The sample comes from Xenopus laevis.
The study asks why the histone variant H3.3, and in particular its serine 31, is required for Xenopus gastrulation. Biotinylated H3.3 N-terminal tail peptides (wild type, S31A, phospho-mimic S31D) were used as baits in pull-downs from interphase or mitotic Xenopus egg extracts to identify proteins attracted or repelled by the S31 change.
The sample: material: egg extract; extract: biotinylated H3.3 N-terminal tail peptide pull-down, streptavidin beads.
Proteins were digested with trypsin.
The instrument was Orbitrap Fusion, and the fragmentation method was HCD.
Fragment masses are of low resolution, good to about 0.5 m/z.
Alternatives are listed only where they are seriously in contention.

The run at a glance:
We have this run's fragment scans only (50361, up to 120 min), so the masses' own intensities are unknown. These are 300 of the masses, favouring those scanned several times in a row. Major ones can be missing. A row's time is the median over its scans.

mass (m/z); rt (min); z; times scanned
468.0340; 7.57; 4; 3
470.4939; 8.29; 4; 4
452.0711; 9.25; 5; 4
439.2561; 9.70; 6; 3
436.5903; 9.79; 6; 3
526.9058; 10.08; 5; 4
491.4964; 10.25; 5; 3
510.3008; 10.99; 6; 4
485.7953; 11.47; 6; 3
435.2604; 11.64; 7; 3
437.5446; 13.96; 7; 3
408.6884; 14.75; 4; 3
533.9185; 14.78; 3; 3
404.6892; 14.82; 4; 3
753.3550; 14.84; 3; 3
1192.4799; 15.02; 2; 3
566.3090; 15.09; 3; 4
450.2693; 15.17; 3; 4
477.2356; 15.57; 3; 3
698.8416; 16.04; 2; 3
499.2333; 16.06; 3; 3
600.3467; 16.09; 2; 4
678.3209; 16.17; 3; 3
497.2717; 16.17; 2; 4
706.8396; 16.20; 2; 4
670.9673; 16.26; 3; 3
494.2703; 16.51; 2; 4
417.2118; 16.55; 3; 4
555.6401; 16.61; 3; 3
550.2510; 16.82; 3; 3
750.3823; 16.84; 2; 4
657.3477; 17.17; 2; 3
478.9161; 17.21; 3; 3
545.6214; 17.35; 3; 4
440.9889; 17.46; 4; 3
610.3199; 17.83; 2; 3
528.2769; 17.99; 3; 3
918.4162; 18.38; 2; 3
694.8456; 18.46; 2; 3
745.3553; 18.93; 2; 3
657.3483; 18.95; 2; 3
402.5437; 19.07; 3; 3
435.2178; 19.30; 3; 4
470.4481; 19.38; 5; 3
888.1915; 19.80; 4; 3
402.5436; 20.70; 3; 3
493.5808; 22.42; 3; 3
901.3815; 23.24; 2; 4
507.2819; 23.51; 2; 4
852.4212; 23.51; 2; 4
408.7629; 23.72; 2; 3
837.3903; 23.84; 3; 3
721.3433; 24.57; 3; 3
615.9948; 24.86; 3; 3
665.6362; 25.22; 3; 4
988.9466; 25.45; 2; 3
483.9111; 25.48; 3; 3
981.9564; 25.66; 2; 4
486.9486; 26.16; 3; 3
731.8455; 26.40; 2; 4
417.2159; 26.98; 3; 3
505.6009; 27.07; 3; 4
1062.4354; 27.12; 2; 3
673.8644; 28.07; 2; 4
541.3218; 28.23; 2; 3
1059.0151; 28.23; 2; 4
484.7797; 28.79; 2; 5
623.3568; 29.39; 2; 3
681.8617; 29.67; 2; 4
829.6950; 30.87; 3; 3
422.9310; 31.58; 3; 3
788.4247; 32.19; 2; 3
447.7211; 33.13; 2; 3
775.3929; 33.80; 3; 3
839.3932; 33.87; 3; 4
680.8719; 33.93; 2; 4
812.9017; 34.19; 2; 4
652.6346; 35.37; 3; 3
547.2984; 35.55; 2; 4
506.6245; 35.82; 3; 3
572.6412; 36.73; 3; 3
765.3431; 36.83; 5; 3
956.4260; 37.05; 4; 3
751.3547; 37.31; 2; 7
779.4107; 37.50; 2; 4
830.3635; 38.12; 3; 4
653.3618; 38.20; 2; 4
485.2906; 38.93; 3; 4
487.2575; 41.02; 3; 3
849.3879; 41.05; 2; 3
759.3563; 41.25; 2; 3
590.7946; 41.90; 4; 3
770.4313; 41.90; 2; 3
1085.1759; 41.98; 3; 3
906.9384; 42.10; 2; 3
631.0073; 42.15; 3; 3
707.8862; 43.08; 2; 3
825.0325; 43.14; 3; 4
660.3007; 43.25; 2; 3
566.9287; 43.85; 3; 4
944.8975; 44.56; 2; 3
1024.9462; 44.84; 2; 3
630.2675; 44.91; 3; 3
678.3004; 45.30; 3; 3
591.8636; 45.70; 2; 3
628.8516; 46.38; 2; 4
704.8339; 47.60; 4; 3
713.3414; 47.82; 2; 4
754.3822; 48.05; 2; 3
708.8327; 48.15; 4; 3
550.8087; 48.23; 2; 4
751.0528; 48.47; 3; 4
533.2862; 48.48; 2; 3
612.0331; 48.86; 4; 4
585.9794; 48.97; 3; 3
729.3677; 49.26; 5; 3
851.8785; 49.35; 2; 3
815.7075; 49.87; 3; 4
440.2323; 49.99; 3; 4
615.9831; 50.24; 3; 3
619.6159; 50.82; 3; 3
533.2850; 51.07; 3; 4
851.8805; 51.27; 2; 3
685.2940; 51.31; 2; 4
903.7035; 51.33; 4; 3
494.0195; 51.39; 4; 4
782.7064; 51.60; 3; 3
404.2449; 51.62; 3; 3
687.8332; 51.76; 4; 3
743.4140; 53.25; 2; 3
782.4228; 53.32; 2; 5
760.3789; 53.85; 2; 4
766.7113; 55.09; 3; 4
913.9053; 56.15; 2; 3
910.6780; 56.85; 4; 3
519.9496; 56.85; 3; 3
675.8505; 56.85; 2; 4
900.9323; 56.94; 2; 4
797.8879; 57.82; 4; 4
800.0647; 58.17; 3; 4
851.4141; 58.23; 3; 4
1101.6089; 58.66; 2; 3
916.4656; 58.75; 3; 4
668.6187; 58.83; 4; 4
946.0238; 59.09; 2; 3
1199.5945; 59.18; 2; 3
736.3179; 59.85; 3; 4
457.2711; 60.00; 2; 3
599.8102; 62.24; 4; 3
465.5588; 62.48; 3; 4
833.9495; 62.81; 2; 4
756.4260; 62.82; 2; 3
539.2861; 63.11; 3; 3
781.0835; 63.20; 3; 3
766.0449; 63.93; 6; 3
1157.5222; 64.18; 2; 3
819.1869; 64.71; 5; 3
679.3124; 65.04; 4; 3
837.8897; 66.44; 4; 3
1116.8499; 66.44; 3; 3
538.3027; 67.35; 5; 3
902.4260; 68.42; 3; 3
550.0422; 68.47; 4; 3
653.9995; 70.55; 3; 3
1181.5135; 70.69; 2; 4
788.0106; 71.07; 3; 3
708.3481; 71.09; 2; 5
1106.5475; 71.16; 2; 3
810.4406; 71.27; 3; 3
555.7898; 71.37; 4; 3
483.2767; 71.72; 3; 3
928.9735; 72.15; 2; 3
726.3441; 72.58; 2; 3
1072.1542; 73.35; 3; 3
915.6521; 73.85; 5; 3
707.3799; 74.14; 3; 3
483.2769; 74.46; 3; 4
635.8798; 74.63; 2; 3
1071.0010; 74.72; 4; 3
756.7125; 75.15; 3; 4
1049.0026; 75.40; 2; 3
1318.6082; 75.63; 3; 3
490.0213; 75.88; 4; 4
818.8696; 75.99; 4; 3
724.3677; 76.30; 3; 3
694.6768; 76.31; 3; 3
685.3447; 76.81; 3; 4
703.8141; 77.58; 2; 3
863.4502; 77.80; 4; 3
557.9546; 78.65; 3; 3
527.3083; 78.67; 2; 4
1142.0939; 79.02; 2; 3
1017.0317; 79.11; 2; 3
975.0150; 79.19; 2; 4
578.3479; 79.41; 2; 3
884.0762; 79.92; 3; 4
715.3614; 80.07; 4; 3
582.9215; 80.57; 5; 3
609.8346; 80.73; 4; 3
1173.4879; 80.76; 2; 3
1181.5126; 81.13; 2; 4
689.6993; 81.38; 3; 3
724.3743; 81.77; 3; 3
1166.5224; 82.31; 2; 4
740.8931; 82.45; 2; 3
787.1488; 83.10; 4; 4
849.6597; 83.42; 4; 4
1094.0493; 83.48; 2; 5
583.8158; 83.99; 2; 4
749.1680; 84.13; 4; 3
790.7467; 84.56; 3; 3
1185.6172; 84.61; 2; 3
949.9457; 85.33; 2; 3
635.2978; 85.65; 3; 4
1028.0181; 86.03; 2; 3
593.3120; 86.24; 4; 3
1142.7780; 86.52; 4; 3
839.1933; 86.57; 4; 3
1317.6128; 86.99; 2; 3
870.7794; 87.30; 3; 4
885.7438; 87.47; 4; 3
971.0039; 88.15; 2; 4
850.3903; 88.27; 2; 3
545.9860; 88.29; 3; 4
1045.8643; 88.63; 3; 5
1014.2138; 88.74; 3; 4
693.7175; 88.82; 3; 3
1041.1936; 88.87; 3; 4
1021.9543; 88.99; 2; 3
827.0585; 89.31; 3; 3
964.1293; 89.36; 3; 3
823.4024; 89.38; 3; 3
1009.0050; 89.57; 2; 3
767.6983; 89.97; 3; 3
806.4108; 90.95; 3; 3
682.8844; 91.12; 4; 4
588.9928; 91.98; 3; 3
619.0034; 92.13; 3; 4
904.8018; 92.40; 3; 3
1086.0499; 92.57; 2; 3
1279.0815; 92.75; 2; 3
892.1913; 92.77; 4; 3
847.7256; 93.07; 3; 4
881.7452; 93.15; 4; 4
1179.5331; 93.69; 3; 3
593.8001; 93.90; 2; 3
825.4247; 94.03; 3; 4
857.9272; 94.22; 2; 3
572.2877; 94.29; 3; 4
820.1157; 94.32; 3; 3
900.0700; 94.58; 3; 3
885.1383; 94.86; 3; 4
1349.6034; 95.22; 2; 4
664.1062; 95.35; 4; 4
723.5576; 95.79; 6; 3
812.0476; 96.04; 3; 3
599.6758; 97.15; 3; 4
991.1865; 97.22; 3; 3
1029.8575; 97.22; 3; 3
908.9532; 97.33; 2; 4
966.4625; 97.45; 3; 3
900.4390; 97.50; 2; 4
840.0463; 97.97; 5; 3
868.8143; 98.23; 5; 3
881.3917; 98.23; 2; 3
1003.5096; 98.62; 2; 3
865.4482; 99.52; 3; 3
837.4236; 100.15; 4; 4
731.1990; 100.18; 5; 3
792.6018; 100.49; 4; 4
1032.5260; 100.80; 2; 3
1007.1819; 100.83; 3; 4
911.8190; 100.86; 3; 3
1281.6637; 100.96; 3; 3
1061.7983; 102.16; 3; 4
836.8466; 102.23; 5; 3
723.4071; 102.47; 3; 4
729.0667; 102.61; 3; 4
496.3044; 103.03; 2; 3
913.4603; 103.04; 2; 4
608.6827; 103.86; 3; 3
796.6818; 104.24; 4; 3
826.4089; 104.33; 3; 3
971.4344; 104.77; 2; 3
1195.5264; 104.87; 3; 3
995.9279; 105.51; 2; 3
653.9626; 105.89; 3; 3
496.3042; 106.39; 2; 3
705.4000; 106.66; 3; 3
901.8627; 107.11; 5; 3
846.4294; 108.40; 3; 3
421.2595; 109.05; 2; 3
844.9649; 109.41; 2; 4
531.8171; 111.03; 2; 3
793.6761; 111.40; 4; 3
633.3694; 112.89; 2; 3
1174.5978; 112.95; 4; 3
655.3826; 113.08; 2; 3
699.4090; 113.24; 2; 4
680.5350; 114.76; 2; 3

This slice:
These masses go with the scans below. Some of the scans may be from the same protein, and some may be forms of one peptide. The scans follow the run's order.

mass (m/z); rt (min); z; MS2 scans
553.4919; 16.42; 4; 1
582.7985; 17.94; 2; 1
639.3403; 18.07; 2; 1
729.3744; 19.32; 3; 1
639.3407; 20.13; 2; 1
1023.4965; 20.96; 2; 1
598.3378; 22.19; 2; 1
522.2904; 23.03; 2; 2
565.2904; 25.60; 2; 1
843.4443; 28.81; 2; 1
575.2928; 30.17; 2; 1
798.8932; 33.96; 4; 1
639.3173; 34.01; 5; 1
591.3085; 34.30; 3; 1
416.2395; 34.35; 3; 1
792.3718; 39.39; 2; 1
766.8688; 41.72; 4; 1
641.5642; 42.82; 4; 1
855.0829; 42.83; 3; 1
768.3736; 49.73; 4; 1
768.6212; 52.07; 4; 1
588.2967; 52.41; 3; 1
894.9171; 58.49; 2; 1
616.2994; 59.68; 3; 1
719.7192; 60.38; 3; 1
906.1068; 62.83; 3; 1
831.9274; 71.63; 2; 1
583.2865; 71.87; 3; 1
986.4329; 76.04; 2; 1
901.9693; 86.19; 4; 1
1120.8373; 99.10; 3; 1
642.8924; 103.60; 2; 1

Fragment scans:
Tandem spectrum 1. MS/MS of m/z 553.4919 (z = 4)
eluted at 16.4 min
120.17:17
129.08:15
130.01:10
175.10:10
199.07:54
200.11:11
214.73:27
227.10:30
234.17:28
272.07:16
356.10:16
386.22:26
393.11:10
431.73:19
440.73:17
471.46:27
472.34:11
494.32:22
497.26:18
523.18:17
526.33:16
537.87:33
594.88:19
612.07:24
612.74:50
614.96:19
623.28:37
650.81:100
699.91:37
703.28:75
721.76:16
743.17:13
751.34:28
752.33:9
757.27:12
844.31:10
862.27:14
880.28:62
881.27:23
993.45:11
Peptide call: NFDNRGDFGNSGEEEDRPR (99%)
Protein: Probable ATP-dependent RNA helicase DDX4 (ddx4, Q91372)
Annotation:
120.17 imm(F)
175.10 y1
214.73 y3²⁺
234.17 a2
272.07 y2
494.32 y8²⁺
526.33 y4-NH3
537.87 y9²⁺
594.88 y10²⁺
612.74 b11²⁺
623.28 y11²⁺
650.81 y17³⁺
699.91 y18³⁺

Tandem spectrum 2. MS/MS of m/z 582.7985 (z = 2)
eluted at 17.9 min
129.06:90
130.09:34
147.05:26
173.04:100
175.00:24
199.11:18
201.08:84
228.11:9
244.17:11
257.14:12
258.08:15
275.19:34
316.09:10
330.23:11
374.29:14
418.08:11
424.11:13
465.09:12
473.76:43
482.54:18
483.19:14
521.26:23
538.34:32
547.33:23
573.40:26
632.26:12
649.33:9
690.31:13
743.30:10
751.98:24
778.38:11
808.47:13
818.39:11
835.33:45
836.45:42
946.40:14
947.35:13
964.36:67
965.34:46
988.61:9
Peptide call: AEEGEQFVKK (99%)
Protein: Sterol carrier protein 2-like (LOC108715604, A0A8J1KJD2)
Annotation:
129.06 y1-H2O
147.05 y1
173.04 a2
201.08 b2
257.14 y2-H2O
258.08 y2-NH3
275.19 y2
374.29 y3
483.19 y8²⁺
521.26 y4
538.34 y9-H2O²⁺
547.33 y9²⁺
649.33 y5
778.38 y6
818.39 y7-NH3
835.33 y7
946.40 y8-H2O
964.36 y8
965.34 y8+i

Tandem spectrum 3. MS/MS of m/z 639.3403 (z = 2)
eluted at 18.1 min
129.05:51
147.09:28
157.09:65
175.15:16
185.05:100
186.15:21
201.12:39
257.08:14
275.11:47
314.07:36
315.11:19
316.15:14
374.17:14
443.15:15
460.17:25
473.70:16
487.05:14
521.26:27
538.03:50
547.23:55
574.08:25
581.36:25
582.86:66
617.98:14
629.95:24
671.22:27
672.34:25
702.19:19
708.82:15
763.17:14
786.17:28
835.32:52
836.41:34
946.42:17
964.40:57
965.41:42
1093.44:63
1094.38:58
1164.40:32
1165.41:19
Against scan 2, this peptide measures about 113.08 Da heavier. Shared peaks include scan 2's y1, y2, y3, y4, y7, y8 and y9²⁺. Moved by the same mass: scan 2's b2 to 314.07 (b3 here).
Peptide call: LAEEGEQFVKK (99%)
Protein: Sterol carrier protein 2-like (LOC108715604, A0A8J1KJD2)
Annotation:
129.05 y1-H2O
147.09 y1
157.09 a2
185.05 b2
257.08 y2-H2O
275.11 y2
314.07 b3
374.17 y3
443.15 b4
473.70 y8-H2O²⁺
521.26 y4
547.23 y9²⁺
582.86 y10²⁺
835.32 y7
836.41 y7+i
946.42 y8-H2O
964.40 y8
965.41 y8+i
1093.44 y9
1164.40 y10
1165.41 y10+i

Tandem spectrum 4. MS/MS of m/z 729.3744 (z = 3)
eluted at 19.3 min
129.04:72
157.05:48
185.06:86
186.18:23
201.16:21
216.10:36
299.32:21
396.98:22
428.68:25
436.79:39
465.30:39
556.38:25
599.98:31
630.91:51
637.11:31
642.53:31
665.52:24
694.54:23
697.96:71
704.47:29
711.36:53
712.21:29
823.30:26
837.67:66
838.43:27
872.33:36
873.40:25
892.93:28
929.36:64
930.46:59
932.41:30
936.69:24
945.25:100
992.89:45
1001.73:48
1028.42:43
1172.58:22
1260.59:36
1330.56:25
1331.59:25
Peptide call: LALSQSQQASGSVGPAGKNEEK (90%)
Protein: Luc7-like protein 3 (XELAEV_18044143mg, A0A974H332)
Annotation:
129.04 y1-H2O
157.05 a2
185.06 b2
428.68 b8²⁺
436.79 y8²⁺
465.30 y9²⁺
665.52 y14²⁺
837.67 y17²⁺
872.33 y8
873.40 y8+i
892.93 y18-NH3²⁺ or y18-H2O²⁺
929.36 y9
945.25 y19²⁺
1001.73 y20²⁺
1028.42 y10
1172.58 y12
1330.56 y14
1331.59 y14+i

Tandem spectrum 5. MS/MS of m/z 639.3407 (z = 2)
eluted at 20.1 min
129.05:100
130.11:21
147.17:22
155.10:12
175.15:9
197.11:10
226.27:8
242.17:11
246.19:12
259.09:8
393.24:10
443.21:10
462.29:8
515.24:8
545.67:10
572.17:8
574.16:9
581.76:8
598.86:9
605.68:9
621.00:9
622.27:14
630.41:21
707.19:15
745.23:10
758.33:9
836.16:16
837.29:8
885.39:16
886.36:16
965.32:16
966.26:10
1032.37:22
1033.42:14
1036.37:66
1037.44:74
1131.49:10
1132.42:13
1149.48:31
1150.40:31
Peptide call: KLAEEGEQFVK (99%)
Protein: Sterol carrier protein 2-like (LOC108715604, A0A8J1KJD2)
Annotation:
129.05 y1-H2O
147.17 y1
242.17 b2
246.19 y2
393.24 y3
443.21 b8²⁺
630.41 prec-H2O²⁺
707.19 y6
836.16 y7
837.29 y7+i
885.39 b8
965.32 y8
966.26 y8+i
1032.37 b9
1033.42 b9+i
1036.37 y9
1131.49 b10
1132.42 y10-NH3
1149.48 y10

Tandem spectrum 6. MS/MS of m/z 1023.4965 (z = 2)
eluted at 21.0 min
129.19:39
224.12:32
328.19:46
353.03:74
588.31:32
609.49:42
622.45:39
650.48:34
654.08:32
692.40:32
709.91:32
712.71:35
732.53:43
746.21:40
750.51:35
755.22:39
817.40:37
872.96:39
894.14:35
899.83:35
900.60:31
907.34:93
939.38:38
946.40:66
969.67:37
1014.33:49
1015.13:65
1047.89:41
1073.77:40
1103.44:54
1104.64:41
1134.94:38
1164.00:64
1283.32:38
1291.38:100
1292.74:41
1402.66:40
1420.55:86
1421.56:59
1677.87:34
Peptide call: QLQQQESTSAQAENLQSR (90%)
Protein: Ribosome receptor lysine/proline rich domain-containing protein (XELAEV_18039843mg, A0A974C8H9)
Annotation:
353.03 b3-NH3
746.21 y6
755.22 b6
817.40 y7
1014.33 prec-H2O²⁺
1103.44 y10
1291.38 y12
1420.55 y13
1421.56 y13+i

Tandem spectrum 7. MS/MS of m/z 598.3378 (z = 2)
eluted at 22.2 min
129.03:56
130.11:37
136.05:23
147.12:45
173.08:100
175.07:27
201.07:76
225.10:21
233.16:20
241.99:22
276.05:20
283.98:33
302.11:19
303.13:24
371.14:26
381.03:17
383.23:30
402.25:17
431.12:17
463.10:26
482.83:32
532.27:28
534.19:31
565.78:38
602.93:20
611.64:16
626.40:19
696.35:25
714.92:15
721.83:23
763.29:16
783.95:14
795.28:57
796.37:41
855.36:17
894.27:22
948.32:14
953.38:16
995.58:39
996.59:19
Peptide call: SITVVVPEHSK (99%)
Protein: Uncharacterized protein (XELAEV_18038134mg, A0A974C5G8)
Annotation:
129.03 y1-H2O
147.12 y1
173.08 a2
201.07 b2
302.11 b3
371.14 y3
383.23 b4-H2O
696.35 y6 or b7
795.28 y7
995.58 y9
996.59 y9+i

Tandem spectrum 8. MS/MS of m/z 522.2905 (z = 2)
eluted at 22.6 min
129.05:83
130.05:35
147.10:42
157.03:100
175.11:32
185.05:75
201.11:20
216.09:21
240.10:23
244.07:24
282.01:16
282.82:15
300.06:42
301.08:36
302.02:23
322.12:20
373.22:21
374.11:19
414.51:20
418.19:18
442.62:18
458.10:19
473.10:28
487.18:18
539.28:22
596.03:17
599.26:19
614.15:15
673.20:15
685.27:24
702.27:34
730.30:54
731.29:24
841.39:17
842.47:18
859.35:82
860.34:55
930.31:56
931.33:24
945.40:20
Peptide call: LAEGGEQLVK (99%)
Protein: a variant or close relative of Sterol carrier protein 2-like (LOC108715604, A0A8J1KJD2)
Annotation:
129.05 y1-H2O
147.10 y1
157.03 a2
185.05 b2
487.18 y4
599.26 y5-NH3
673.20 y6
685.27 b7
730.30 y7
731.29 y7+i
841.39 y8-H2O
859.35 y8
860.34 y8+i
930.31 y9
931.33 y9+i

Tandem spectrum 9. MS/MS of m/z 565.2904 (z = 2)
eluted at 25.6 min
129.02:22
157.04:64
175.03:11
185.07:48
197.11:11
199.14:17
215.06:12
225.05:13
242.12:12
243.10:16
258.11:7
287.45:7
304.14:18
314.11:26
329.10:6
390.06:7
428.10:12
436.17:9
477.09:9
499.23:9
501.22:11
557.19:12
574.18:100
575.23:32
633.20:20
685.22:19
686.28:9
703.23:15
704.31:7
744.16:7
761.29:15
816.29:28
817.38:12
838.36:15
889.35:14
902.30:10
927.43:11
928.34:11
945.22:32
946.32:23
Peptide call: ALELEPSNEK (99%)
Protein: peptidylprolyl isomerase (XELAEV_18019949mg, A0A974D6Q9)
Annotation:
129.02 y1-H2O
157.04 a2
185.07 b2
258.11 y2-H2O
287.45 y5²⁺
314.11 b3
390.06 y3
477.09 y4
574.18 y5
575.23 y5+i
685.22 y6-H2O
686.28 y6-H2O+i
703.23 y6
704.31 y6+i
816.29 y7
817.38 y7+i
928.34 y8-NH3
945.22 y8
946.32 y8+i

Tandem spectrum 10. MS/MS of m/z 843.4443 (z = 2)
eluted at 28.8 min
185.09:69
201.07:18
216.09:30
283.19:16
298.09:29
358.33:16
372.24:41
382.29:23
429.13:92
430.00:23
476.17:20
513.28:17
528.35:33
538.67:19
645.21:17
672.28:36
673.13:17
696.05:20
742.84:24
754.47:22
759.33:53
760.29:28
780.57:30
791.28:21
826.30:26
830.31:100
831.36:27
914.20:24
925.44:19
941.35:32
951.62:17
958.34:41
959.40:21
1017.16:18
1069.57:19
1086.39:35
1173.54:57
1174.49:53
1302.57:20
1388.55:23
Against scan 4, the neutral mass is about 500.23 Da lighter. Recurring here: scan 4's b2. Moved by the same mass: that scan's y8 to 372.24 (y4 here), y9 to 429.13 (y5 here), y10 to 528.35 (y6 here), y12 to 672.28 (y8 here), y14 to 830.31 (y10 here).
Peptide call: LALSQSQQASGSVGPAGK (99%)
Protein: Luc7-like protein 3 (XELAEV_18044143mg, A0A974H332)
Annotation:
185.09 b2
298.09 b3
372.24 y4
429.13 y5
430.00 y5+i
513.28 b5
528.35 y6
672.28 y8
673.13 y8+i
759.33 y9
760.29 y9+i
830.31 y10
831.36 y10+i
941.35 y11-NH3
958.34 y11
959.40 y11+i
1086.39 y12
1173.54 y13
1174.49 y13+i
1388.55 y15

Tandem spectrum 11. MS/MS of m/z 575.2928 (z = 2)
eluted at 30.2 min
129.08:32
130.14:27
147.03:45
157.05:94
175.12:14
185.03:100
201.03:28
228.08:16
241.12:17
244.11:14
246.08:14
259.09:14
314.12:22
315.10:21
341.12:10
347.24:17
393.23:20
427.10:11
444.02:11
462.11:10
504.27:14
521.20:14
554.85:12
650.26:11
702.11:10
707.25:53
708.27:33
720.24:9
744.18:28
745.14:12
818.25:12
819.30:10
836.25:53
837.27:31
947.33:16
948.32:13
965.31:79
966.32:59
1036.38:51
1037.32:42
Relative to scan 3, the neutral mass is about 128.09 Da lighter. Shared peaks include that scan's b2, b3 and y1. Shifted by that mass: scan 3's y3 to 246.08 (y2 here), y4 to 393.23 (y3 here), y7 to 707.25 (y6 here), y8 to 836.25 (y7 here), y9 to 965.31 (y8 here).
Peptide call: LAEEGEQFVK (99%)
Protein: Sterol carrier protein 2-like (LOC108715604, A0A8J1KJD2)
Annotation:
129.08 y1-H2O
147.03 y1
157.05 a2
185.03 b2
228.08 y2-H2O
246.08 y2
314.12 b3
393.23 y3
504.27 y4-NH3
521.20 y4
650.26 y5
707.25 y6
818.25 y7-H2O
836.25 y7
837.27 y7+i
947.33 y8-H2O
965.31 y8
966.32 y8+i
1036.38 y9
1037.32 y9+i

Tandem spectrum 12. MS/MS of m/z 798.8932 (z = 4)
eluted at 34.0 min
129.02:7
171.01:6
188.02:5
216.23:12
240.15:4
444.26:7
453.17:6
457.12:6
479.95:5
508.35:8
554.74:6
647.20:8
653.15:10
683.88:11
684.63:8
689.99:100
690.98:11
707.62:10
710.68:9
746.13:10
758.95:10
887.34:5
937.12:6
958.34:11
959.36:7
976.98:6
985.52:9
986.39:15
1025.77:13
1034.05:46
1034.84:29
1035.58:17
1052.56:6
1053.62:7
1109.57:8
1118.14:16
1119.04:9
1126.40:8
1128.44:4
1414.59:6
Peptide call: NTASQKEQAPAPPNNTEPHQLNDYLMRK (90%)
Protein: MGC68514 protein (tprg1.L, Q6P416)
Annotation:
129.02 y1-H2O
188.02 a2
216.23 b2
444.26 b8²⁺
479.95 b9²⁺
689.99 y17³⁺
746.13 b21-H2O³⁺ or y19³⁺
887.34 b8
937.12 y15²⁺
958.34 b9
959.36 b9+i
985.52 y16²⁺
1034.05 y17²⁺
1035.58 y8-NH3
1052.56 y8
1118.14 y19²⁺
1126.40 b11
1414.59 y11

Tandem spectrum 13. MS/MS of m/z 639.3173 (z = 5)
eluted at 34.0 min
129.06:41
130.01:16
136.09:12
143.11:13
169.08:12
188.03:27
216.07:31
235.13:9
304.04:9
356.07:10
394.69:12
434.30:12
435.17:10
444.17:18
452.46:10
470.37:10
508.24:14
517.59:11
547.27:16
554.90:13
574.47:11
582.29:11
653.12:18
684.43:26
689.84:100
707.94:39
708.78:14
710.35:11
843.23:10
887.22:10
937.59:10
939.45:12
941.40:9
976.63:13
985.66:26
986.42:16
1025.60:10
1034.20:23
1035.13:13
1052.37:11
Same neutral mass as scan 12, at another charge and at about the same time. The peaks in common include scan 12's b2, b8, b8²⁺, y8, y16²⁺, y17²⁺ and y17³⁺.
Peptide call: NTASQKEQAPAPPNNTEPHQLNDYLMRK (90%)
Protein: MGC68514 protein (tprg1.L, Q6P416)
Annotation:
129.06 y1-H2O
136.09 imm(Y)
188.03 a2
216.07 b2
356.07 b4-H2O or y5²⁺
434.30 y3
444.17 b8²⁺
470.37 y7²⁺
547.27 y4
689.84 y17³⁺
707.94 y11²⁺
710.35 y5
887.22 b8
939.45 y7
941.40 b9-NH3
976.63 y16-H2O²⁺
985.66 y16²⁺
1034.20 y17²⁺
1052.37 y8

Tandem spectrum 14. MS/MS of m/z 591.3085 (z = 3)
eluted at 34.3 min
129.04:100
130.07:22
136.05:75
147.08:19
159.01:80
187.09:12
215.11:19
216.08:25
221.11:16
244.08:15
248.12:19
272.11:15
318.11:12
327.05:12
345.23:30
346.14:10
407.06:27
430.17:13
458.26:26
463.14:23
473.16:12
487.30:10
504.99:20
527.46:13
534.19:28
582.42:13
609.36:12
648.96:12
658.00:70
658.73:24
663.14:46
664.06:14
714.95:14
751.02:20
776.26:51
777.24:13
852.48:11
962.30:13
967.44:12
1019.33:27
Peptide call: SKEIPSYDTFVKETK (99%)
Protein: DnaJ homolog subfamily C member 9 (XELAEV_18034826mg, A0A974CEM3)
Annotation:
129.04 y1-H2O
136.05 imm(Y)
147.08 y1
216.08 b2
248.12 y2
327.05 b3-H2O
345.23 b3
458.26 b4
487.30 y4-H2O
609.36 y10²⁺
648.96 y11-H2O²⁺
658.00 y11²⁺
852.48 y7
967.44 y8

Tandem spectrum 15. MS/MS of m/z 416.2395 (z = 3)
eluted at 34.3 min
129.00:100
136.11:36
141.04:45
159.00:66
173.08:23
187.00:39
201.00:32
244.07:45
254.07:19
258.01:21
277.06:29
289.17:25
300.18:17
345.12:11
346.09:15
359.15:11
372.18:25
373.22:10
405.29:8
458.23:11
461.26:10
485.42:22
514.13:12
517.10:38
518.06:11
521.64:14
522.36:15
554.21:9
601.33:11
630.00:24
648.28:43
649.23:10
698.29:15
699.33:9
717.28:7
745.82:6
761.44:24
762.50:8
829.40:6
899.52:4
Peptide call: GEEAVLYLKPK (99%)
Protein: peptidylprolyl isomerase (XELAEV_18019949mg, A0A974D6Q9)
Annotation:
129.00 y1-H2O
136.11 imm(Y)
159.00 a2
187.00 b2
244.07 y2
300.18 b6²⁺
372.18 y3
485.42 y4
648.28 y5
649.23 y5+i
761.44 y6
762.50 y6+i

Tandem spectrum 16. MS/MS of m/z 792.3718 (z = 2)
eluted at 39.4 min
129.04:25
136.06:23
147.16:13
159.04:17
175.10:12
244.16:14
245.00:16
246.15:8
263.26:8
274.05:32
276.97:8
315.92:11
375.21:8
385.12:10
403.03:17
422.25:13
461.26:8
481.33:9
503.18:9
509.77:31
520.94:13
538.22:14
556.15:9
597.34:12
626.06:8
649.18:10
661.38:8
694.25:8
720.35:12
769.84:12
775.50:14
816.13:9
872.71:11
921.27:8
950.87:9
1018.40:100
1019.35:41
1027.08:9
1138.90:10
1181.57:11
Peptide call: SADEYPNSAQVFQK (99%)
Protein: Dimethylarginine dimethylaminohydrolase 2 L homeolog (ddah2.L, Q66IV9)
Annotation:
129.04 y1-H2O
136.06 imm(Y)
147.16 y1
159.04 b2
274.05 b3
375.21 a4
385.12 b4-H2O
403.03 b4
422.25 y3
461.26 y8²⁺
503.18 y4-H2O
509.77 y9²⁺
538.22 a5
649.18 y5
720.35 y6
921.27 y8
1018.40 y9
1019.35 y9+i
1181.57 y10

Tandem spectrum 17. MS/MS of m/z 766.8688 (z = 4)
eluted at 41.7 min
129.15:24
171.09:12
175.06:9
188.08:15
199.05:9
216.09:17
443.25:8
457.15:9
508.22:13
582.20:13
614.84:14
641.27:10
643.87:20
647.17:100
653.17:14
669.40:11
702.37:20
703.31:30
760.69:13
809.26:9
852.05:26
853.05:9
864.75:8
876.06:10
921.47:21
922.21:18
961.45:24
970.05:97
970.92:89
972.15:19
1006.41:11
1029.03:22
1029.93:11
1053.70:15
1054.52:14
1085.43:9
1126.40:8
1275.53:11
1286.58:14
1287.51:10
Relative to scan 12, this peptide measures about 128.10 Da lighter. Recurring here: that scan's b2 and b11. Shifted by that mass, divided by the ion's charge: that scan's y11 to 1286.58 (y10 here), y16²⁺ to 921.47 (y15²⁺ here), y17²⁺ to 970.05 (y16²⁺ here), y17³⁺ to 647.17 (y16³⁺ here).
Peptide call: NTASQKEQAPAPPNNTEPHQLNDYLMR (90%)
Protein: MGC68514 protein (tprg1.L, Q6P416)
Annotation:
175.06 y1
188.08 a2
199.05 b2-NH3
216.09 b2
582.20 y4
614.84 y15³⁺
643.87 y10²⁺
647.17 y16³⁺
703.31 y18³⁺
864.75 y14-NH3²⁺
921.47 y15²⁺
970.05 y16²⁺
1126.40 b11
1286.58 y10
1287.51 y10+i

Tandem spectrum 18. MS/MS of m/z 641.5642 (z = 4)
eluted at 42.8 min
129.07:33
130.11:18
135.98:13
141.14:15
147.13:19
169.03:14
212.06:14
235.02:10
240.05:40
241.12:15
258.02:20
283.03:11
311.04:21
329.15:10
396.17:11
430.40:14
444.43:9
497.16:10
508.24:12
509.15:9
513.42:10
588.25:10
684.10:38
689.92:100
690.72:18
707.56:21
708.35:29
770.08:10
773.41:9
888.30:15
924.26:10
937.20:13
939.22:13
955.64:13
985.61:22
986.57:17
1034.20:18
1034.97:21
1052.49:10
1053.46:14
Compared with scan 12, this peptide measures about 629.32 Da lighter. Shared peaks include that scan's y8, y15²⁺, y16²⁺, y17²⁺ and y17³⁺. Moved by the same mass: scan 12's b8 to 258.02 (b2 here), b9 to 329.15 (b3 here), b11 to 497.16 (b5 here).
Peptide call: EQAPAPPNNTEPHQLNDYLMRK (90%)
Protein: MGC68514 protein (tprg1.L, Q6P416)
Annotation:
129.07 y1-H2O
135.98 imm(Y)
147.13 y1
240.05 b2-H2O
258.02 b2
311.04 b3-H2O
329.15 b3
497.16 b5
689.92 y17³⁺
708.35 y11²⁺
937.20 y15²⁺
939.22 y7
985.61 y16²⁺
1034.20 y17²⁺
1052.49 y8

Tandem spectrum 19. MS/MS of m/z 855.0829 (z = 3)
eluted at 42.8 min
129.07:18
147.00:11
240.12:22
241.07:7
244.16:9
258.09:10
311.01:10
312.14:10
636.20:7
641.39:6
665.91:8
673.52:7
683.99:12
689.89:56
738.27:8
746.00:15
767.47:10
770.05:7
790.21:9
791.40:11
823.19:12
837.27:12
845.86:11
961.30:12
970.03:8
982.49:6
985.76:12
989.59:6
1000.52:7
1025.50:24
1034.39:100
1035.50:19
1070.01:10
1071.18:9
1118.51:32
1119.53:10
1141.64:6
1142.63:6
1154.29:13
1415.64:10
The same neutral mass as scan 18, in a different charge state and at about the same time. Recurring here: scan 18's b2, y1, y16²⁺, y17²⁺ and y17³⁺.
Peptide call: EQAPAPPNNTEPHQLNDYLMRK (90%)
Protein: MGC68514 protein (tprg1.L, Q6P416)
Annotation:
129.07 y1-H2O
147.00 y1
240.12 b2-H2O
258.09 b2
311.01 b3-H2O
312.14 b3-NH3
673.52 b7-H2O
689.89 y17³⁺
746.00 y19³⁺
823.19 y13²⁺
985.76 y16²⁺
1034.39 y17²⁺
1070.01 y18²⁺
1118.51 y19²⁺

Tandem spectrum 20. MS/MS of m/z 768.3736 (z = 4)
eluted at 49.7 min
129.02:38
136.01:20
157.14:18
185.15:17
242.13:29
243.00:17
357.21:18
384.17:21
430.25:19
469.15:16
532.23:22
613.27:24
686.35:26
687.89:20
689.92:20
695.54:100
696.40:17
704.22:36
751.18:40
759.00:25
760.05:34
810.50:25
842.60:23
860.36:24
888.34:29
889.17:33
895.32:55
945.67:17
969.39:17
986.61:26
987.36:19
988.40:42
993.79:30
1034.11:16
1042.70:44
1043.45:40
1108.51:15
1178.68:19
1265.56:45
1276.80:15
Peptide call: LAEKESTEVPPTPSDIEMKEPDENGSLK (90%)
Protein: peptidylprolyl isomerase (XELAEV_18019949mg, A0A974D6Q9)
Annotation:
129.02 y1-H2O
157.14 a2
185.15 b2
242.13 y2-H2O
430.25 y8²⁺
695.54 y19³⁺
860.36 a8
888.34 b8
895.32 y16²⁺
945.67 y17²⁺
986.61 y27³⁺
987.36 b9
988.40 y9
993.79 y18²⁺
1042.70 y19²⁺
1265.56 b12-NH3
1276.80 b23²⁺

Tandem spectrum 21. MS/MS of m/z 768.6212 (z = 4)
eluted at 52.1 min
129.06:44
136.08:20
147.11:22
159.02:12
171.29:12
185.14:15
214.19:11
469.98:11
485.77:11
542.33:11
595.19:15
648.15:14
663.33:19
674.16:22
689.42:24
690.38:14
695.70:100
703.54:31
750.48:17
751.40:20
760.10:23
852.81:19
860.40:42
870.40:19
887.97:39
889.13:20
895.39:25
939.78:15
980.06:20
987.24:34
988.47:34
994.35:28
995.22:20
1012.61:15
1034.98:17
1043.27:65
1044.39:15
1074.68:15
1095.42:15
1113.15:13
Compared with scan 20, this peptide measures about 0.99 Da heavier. The peaks in common include that scan's b2, b9, y16²⁺ and y19³⁺.
Peptide call: LAEKESTEVPPTPSDIEMKEPDEN[+0.9840]GSLK (80%); alternatively other (20%)
Protein: peptidylprolyl isomerase (XELAEV_18019949mg, A0A974D6Q9), if the peptide is right
Annotation:
129.06 y1-H2O
147.11 y1
185.14 b2
648.15 y6
663.33 y18³⁺
695.70 y19³⁺
860.40 y8
870.40 b8-H2O
895.39 y16²⁺
987.24 b9
994.35 y18²⁺
1043.27 y19²⁺

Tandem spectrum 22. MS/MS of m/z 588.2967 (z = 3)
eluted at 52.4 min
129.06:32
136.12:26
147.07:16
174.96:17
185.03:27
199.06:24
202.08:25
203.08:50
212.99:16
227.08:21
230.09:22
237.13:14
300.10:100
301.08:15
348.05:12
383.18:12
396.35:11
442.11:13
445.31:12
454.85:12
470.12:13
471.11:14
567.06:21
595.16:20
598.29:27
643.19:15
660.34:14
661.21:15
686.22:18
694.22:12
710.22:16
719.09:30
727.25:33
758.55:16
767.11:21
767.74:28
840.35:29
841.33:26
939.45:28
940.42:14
Peptide call: NDPDSTGHVIEGVLGPR (99%)
Protein: Protein maelstrom homolog (XELAEV_18011331mg, A0A974DMF8)
Annotation:
174.96 y1
230.09 b2
300.10 y6²⁺
442.11 y4 or b4
470.12 y9²⁺
598.29 y6
661.21 b13²⁺ or y13²⁺
719.09 y14²⁺
727.25 y7
767.74 y15²⁺
840.35 y8
939.45 y9
940.42 y9+i

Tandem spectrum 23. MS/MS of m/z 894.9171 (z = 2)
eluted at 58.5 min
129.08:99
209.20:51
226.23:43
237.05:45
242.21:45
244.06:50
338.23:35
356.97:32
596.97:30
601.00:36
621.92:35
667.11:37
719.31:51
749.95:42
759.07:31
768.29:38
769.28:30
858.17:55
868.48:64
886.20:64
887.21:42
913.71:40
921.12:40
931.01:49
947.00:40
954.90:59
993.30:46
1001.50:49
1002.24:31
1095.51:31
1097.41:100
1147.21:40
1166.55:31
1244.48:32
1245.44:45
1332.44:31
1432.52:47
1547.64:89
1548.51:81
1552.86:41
Peptide call: LQDTSFTEVTAEEYR (99%)
Protein: Mitochondrial nucleoid factor 1 (uqcc2.L, Q8AVU5)
Annotation:
242.21 b2
338.23 y2
356.97 b3
667.11 y5
768.29 y6
886.20 prec-H2O²⁺
1097.41 y9
1244.48 y10
1432.52 y12
1547.64 y13
1548.51 y13+i

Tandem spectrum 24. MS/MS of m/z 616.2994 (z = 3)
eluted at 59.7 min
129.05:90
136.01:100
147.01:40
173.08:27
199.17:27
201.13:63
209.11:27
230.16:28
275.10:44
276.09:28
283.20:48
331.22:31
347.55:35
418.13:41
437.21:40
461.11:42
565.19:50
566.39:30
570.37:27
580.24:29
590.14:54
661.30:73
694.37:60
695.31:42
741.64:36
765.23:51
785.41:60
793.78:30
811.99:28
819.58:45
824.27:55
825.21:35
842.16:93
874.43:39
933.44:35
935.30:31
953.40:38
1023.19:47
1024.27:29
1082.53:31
Peptide call: HVSIQEAEEYAESVGAK (99%)
Protein: Ras-related protein Rab-21 (rab21.L, Q6PA09)
Annotation:
129.05 y1-H2O
136.01 imm(Y)
147.01 y1
209.11 a2
275.10 y3
283.20 b5²⁺
331.22 y7²⁺
347.55 b6²⁺
437.21 b4
461.11 y5
565.19 b5
590.14 y6
661.30 y7
765.23 b7
824.27 y8
825.21 y8+i
953.40 y9
1023.19 b9
1024.27 b9+i
1082.53 y10

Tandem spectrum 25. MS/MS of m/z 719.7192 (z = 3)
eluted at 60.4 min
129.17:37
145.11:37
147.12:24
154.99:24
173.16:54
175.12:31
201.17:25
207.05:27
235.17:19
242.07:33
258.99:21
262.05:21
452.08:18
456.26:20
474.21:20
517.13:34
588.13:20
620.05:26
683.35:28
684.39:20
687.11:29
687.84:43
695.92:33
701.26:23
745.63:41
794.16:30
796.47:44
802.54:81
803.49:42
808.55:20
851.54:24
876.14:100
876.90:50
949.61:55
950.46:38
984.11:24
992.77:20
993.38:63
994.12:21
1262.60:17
Peptide call: ATSFFNVQDDHVIARPLVK (99%)
Protein: Probable ATP-dependent RNA helicase DDX4 (ddx4, Q91372)
Annotation:
129.17 y1-H2O
145.11 a2
147.12 y1
154.99 b2-H2O
173.16 b2
242.07 b3-H2O
456.26 y4
517.13 y9²⁺
683.35 y6
687.11 y12-H2O²⁺
695.92 y12²⁺
745.63 y13²⁺
796.47 y7
802.54 y14²⁺
851.54 b15²⁺
876.14 y15²⁺
949.61 y16²⁺
984.11 y17-H2O²⁺
993.38 y17²⁺
1262.60 y11 or b11

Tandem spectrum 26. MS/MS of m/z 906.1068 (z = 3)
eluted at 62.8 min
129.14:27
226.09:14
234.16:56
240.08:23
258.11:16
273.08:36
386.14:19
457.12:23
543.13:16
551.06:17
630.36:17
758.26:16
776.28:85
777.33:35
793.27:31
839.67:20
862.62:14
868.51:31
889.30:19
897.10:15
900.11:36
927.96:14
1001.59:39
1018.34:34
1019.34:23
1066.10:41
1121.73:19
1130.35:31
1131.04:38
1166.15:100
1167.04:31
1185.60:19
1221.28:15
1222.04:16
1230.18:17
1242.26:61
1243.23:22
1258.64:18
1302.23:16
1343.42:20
Peptide call: [+42.0106]-ASGQAEEFRPVELGGQELPKSDDSK (99%)
Protein: MGC68514 protein (tprg1.L, Q6P416)
Annotation:
129.14 y1-H2O
234.16 y2
240.08 b3-H2O
258.11 b3
386.14 b4
457.12 b5
551.06 y5
758.26 y7-H2O
776.28 y7
777.33 y7+i
839.67 y23³⁺
868.51 y24³⁺
889.30 y8
900.11 prec-H2O³⁺
927.96 y17²⁺
1001.59 y18²⁺
1018.34 y9 or b9
1066.10 y19²⁺
1121.73 y20-H2O²⁺
1131.04 y20²⁺
1166.15 y21²⁺
1185.60 y11-H2O
1221.28 y22-H2O²⁺
1230.18 y22²⁺
1242.26 b23²⁺
1258.64 y23²⁺
1302.23 y24²⁺
1343.42 b12

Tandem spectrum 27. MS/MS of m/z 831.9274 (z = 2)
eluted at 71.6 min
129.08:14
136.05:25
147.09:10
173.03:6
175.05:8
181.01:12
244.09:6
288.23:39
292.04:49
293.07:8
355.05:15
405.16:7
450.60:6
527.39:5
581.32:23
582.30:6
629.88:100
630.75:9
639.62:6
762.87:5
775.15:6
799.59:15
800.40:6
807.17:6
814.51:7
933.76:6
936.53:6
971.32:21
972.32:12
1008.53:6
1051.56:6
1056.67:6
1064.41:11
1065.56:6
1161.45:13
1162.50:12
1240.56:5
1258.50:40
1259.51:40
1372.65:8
Peptide call: YQIPPGAELQYDIR (99%)
Protein: peptidylprolyl isomerase (XELAEV_18019949mg, A0A974D6Q9)
Annotation:
175.05 y1
288.23 y2
292.04 b2
405.16 b3
581.32 b5-H2O or y10²⁺
629.88 y11²⁺
936.53 y7
1064.41 y9
1065.56 y9+i
1161.45 y10
1162.50 y10+i
1240.56 y11-H2O
1258.50 y11
1259.51 y11+i

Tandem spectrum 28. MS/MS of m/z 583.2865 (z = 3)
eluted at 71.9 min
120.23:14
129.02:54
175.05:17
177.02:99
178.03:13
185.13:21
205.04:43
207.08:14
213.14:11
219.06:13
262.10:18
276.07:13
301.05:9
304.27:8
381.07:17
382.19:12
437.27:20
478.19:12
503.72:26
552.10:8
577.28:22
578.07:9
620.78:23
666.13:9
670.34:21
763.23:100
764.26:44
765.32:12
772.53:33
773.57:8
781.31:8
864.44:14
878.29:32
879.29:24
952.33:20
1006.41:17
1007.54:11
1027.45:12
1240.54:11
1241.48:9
Peptide call: GFGFVSFKDPNDYVR (99%)
Protein: RNA-binding protein 42 (rbm42.L, A1L2K5)
Annotation:
175.05 y1
177.02 a2
205.04 b2
219.06 y3²⁺
262.10 b3
437.27 y3
503.72 y8²⁺
552.10 y4
620.78 y10²⁺
666.13 y5
670.34 y11²⁺
763.23 y6
764.26 y6+i
772.53 y13²⁺
878.29 y7
1006.41 y8
1007.54 y8+i
1240.54 y10
1241.48 y10+i

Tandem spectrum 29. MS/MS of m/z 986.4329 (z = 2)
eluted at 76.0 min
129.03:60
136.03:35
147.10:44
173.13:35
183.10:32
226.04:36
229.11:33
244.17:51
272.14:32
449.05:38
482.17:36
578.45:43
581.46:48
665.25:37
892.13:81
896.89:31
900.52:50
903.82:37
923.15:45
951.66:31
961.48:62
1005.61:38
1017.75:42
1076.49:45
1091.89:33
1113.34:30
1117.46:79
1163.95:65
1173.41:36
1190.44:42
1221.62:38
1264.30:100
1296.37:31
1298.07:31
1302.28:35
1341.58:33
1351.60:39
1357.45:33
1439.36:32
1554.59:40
Peptide call: TAVM[+15.9949]DSSFGTFFSETGSGK (99%)
Protein: Tubulin alpha chain (tubal3.2.L, A0A8J0UQF0)
Annotation:
129.03 y1-H2O
147.10 y1
173.13 b2
244.17 a3
272.14 b3
449.05 y5
665.25 y7
900.52 y17²⁺
1117.46 y11
1351.60 y13

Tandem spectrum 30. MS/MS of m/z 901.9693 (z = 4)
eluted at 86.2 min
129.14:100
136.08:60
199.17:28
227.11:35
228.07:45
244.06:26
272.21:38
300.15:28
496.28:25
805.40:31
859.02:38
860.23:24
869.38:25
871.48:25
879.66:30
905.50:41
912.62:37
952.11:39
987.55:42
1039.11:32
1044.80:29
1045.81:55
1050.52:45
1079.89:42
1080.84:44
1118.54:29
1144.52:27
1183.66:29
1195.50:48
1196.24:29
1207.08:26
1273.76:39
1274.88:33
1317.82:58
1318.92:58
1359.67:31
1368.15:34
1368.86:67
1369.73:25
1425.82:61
Peptide call: unassigned

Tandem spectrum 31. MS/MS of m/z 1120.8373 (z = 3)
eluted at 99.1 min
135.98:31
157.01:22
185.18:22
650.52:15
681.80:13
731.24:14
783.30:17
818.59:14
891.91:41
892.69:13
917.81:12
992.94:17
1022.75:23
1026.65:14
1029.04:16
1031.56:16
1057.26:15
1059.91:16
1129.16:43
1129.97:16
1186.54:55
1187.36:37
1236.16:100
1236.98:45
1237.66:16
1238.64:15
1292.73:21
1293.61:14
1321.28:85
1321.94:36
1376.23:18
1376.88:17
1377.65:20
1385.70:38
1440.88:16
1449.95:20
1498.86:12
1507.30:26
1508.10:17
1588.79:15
Peptide call: ALYDEQGIVDEETDTLSQDRNWEEYWR (90%)
Protein: DnaJ homolog subfamily C member 9 (XELAEV_18034826mg, A0A974CEM3)
Annotation:
135.98 imm(Y)
157.01 y1-H2O or a2
185.18 b2
681.80 b12²⁺
891.91 y13²⁺
1129.16 y17²⁺
1186.54 y18²⁺
1236.16 y19²⁺
1292.73 y20²⁺
1321.28 y21²⁺
1376.23 y22-H2O²⁺
1440.88 y23-H2O²⁺
1449.95 y23²⁺
1507.30 y24²⁺
1588.79 y25²⁺

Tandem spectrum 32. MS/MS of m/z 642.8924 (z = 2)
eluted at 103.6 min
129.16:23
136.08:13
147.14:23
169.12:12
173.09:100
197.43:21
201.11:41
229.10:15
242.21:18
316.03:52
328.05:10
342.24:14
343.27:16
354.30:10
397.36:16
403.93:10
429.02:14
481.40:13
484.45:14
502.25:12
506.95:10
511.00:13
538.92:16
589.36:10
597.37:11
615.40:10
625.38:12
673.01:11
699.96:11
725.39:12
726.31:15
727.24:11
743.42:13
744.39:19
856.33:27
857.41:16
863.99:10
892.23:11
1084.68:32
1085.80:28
Peptide call: SLDLIQLEILK (99%)
Protein: Ribosome receptor lysine/proline rich domain-containing protein (XELAEV_18039843mg, A0A974C8H9)
Annotation:
129.16 y1-H2O
147.14 y1
173.09 a2
201.11 b2
242.21 y2-H2O
316.03 b3
429.02 b4 or y7²⁺
502.25 y4
597.37 y5-H2O
615.40 y5
725.39 y6-H2O
726.31 y6-NH3
743.42 y6
856.33 y7
857.41 y7+i
1084.68 y9

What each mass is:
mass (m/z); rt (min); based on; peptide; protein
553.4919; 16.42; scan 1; NFDNRGDFGNSGEEEDRPR; ddx4
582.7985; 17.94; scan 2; AEEGEQFVKK; Sterol carrier protein 2-like (A0A8J1KJD2)
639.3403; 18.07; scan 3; LAEEGEQFVKK; Sterol carrier protein 2-like (A0A8J1KJD2)
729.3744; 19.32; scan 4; LALSQSQQASGSVGPAGKNEEK; Luc7-like protein 3 (A0A974H332)
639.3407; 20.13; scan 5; KLAEEGEQFVK; Sterol carrier protein 2-like (A0A8J1KJD2)
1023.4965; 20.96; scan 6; QLQQQESTSAQAENLQSR; Ribosome receptor lysine/proline rich domain-containing protein (A0A974C8H9)
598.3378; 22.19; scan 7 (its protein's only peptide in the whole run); SITVVVPEHSK; Uncharacterized protein (A0A974C5G8) (rests on one peptide)
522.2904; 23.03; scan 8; LAEGGEQLVK; a variant or close relative of Sterol carrier protein 2-like (A0A8J1KJD2)
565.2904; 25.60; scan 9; ALELEPSNEK; peptidylprolyl isomerase (A0A974D6Q9)
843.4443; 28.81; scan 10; LALSQSQQASGSVGPAGK; Luc7-like protein 3 (A0A974H332)
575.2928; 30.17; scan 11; LAEEGEQFVK; Sterol carrier protein 2-like (A0A8J1KJD2)
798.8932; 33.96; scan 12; NTASQKEQAPAPPNNTEPHQLNDYLMRK; tprg1.L
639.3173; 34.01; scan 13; NTASQKEQAPAPPNNTEPHQLNDYLMRK; tprg1.L
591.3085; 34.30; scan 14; SKEIPSYDTFVKETK; DnaJ homolog subfamily C member 9 (A0A974CEM3)
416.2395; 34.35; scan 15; GEEAVLYLKPK; peptidylprolyl isomerase (A0A974D6Q9)
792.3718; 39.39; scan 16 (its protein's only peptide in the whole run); SADEYPNSAQVFQK; ddah2.L (rests on one peptide)
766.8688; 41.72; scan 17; NTASQKEQAPAPPNNTEPHQLNDYLMR; tprg1.L
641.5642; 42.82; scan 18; EQAPAPPNNTEPHQLNDYLMRK; tprg1.L
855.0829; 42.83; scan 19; EQAPAPPNNTEPHQLNDYLMRK; tprg1.L
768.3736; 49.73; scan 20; LAEKESTEVPPTPSDIEMKEPDENGSLK; peptidylprolyl isomerase (A0A974D6Q9)
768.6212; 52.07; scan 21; LAEKESTEVPPTPSDIEMKEPDEN[+0.9840]GSLK (uncertain); peptidylprolyl isomerase (A0A974D6Q9), if the peptide is right
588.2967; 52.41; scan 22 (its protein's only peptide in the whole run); NDPDSTGHVIEGVLGPR; Protein maelstrom homolog (A0A974DMF8) (rests on one peptide)
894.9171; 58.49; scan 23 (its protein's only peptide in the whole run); LQDTSFTEVTAEEYR; uqcc2.L (rests on one peptide)
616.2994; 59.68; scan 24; HVSIQEAEEYAESVGAK; rab21.L
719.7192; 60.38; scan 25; ATSFFNVQDDHVIARPLVK; ddx4
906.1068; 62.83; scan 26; [+42.0106]-ASGQAEEFRPVELGGQELPKSDDSK; tprg1.L
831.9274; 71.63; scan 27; YQIPPGAELQYDIR; peptidylprolyl isomerase (A0A974D6Q9)
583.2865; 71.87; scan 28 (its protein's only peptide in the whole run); GFGFVSFKDPNDYVR; rbm42.L (rests on one peptide)
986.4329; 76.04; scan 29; TAVM[+15.9949]DSSFGTFFSETGSGK; tubal3.2.L
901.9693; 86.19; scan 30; unlabelled; -
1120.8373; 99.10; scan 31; ALYDEQGIVDEETDTLSQDRNWEEYWR; DnaJ homolog subfamily C member 9 (A0A974CEM3)
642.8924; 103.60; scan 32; SLDLIQLEILK; Ribosome receptor lysine/proline rich domain-containing protein (A0A974C8H9)

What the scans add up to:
- Scans 1 and 25: 2 peptides of Probable ATP-dependent RNA helicase DDX4 (ddx4, Q91372). These scans cover residues 154-172 and 626-644 of its 700 residues.
- Scans 2, 3, 5, 8 and 11: 5 peptides of Sterol carrier protein 2-like (LOC108715604, A0A8J1KJD2) or of its close relatives.
- Scans 4 and 10: 2 peptides of Luc7-like protein 3 (XELAEV_18044143mg, A0A974H332). These scans cover residues 107-128 of its 432 residues.
- Scans 6 and 32: 2 peptides of Ribosome receptor lysine/proline rich domain-containing protein (XELAEV_18039843mg, A0A974C8H9). These scans cover residues 898-915 and 1273-1283 of its 1361 residues.
- Scans 9, 15, 20 and 27: 4 peptides of peptidylprolyl isomerase (XELAEV_18019949mg, A0A974D6Q9). These scans cover residues 210-220, 231-244, 341-350 and 414-441 of its 447 residues. Scan 21 may belong here too.
- Scans 12, 13, 17, 18, 19 and 26: 4 peptides of MGC68514 protein (tprg1.L, Q6P416). These scans cover residues 2-54 of its 264 residues.
- Scans 14 and 31: 2 peptides of DnaJ homolog subfamily C member 9 (XELAEV_18034826mg, A0A974CEM3). These scans cover residues 118-144 and 211-225 of its 303 residues.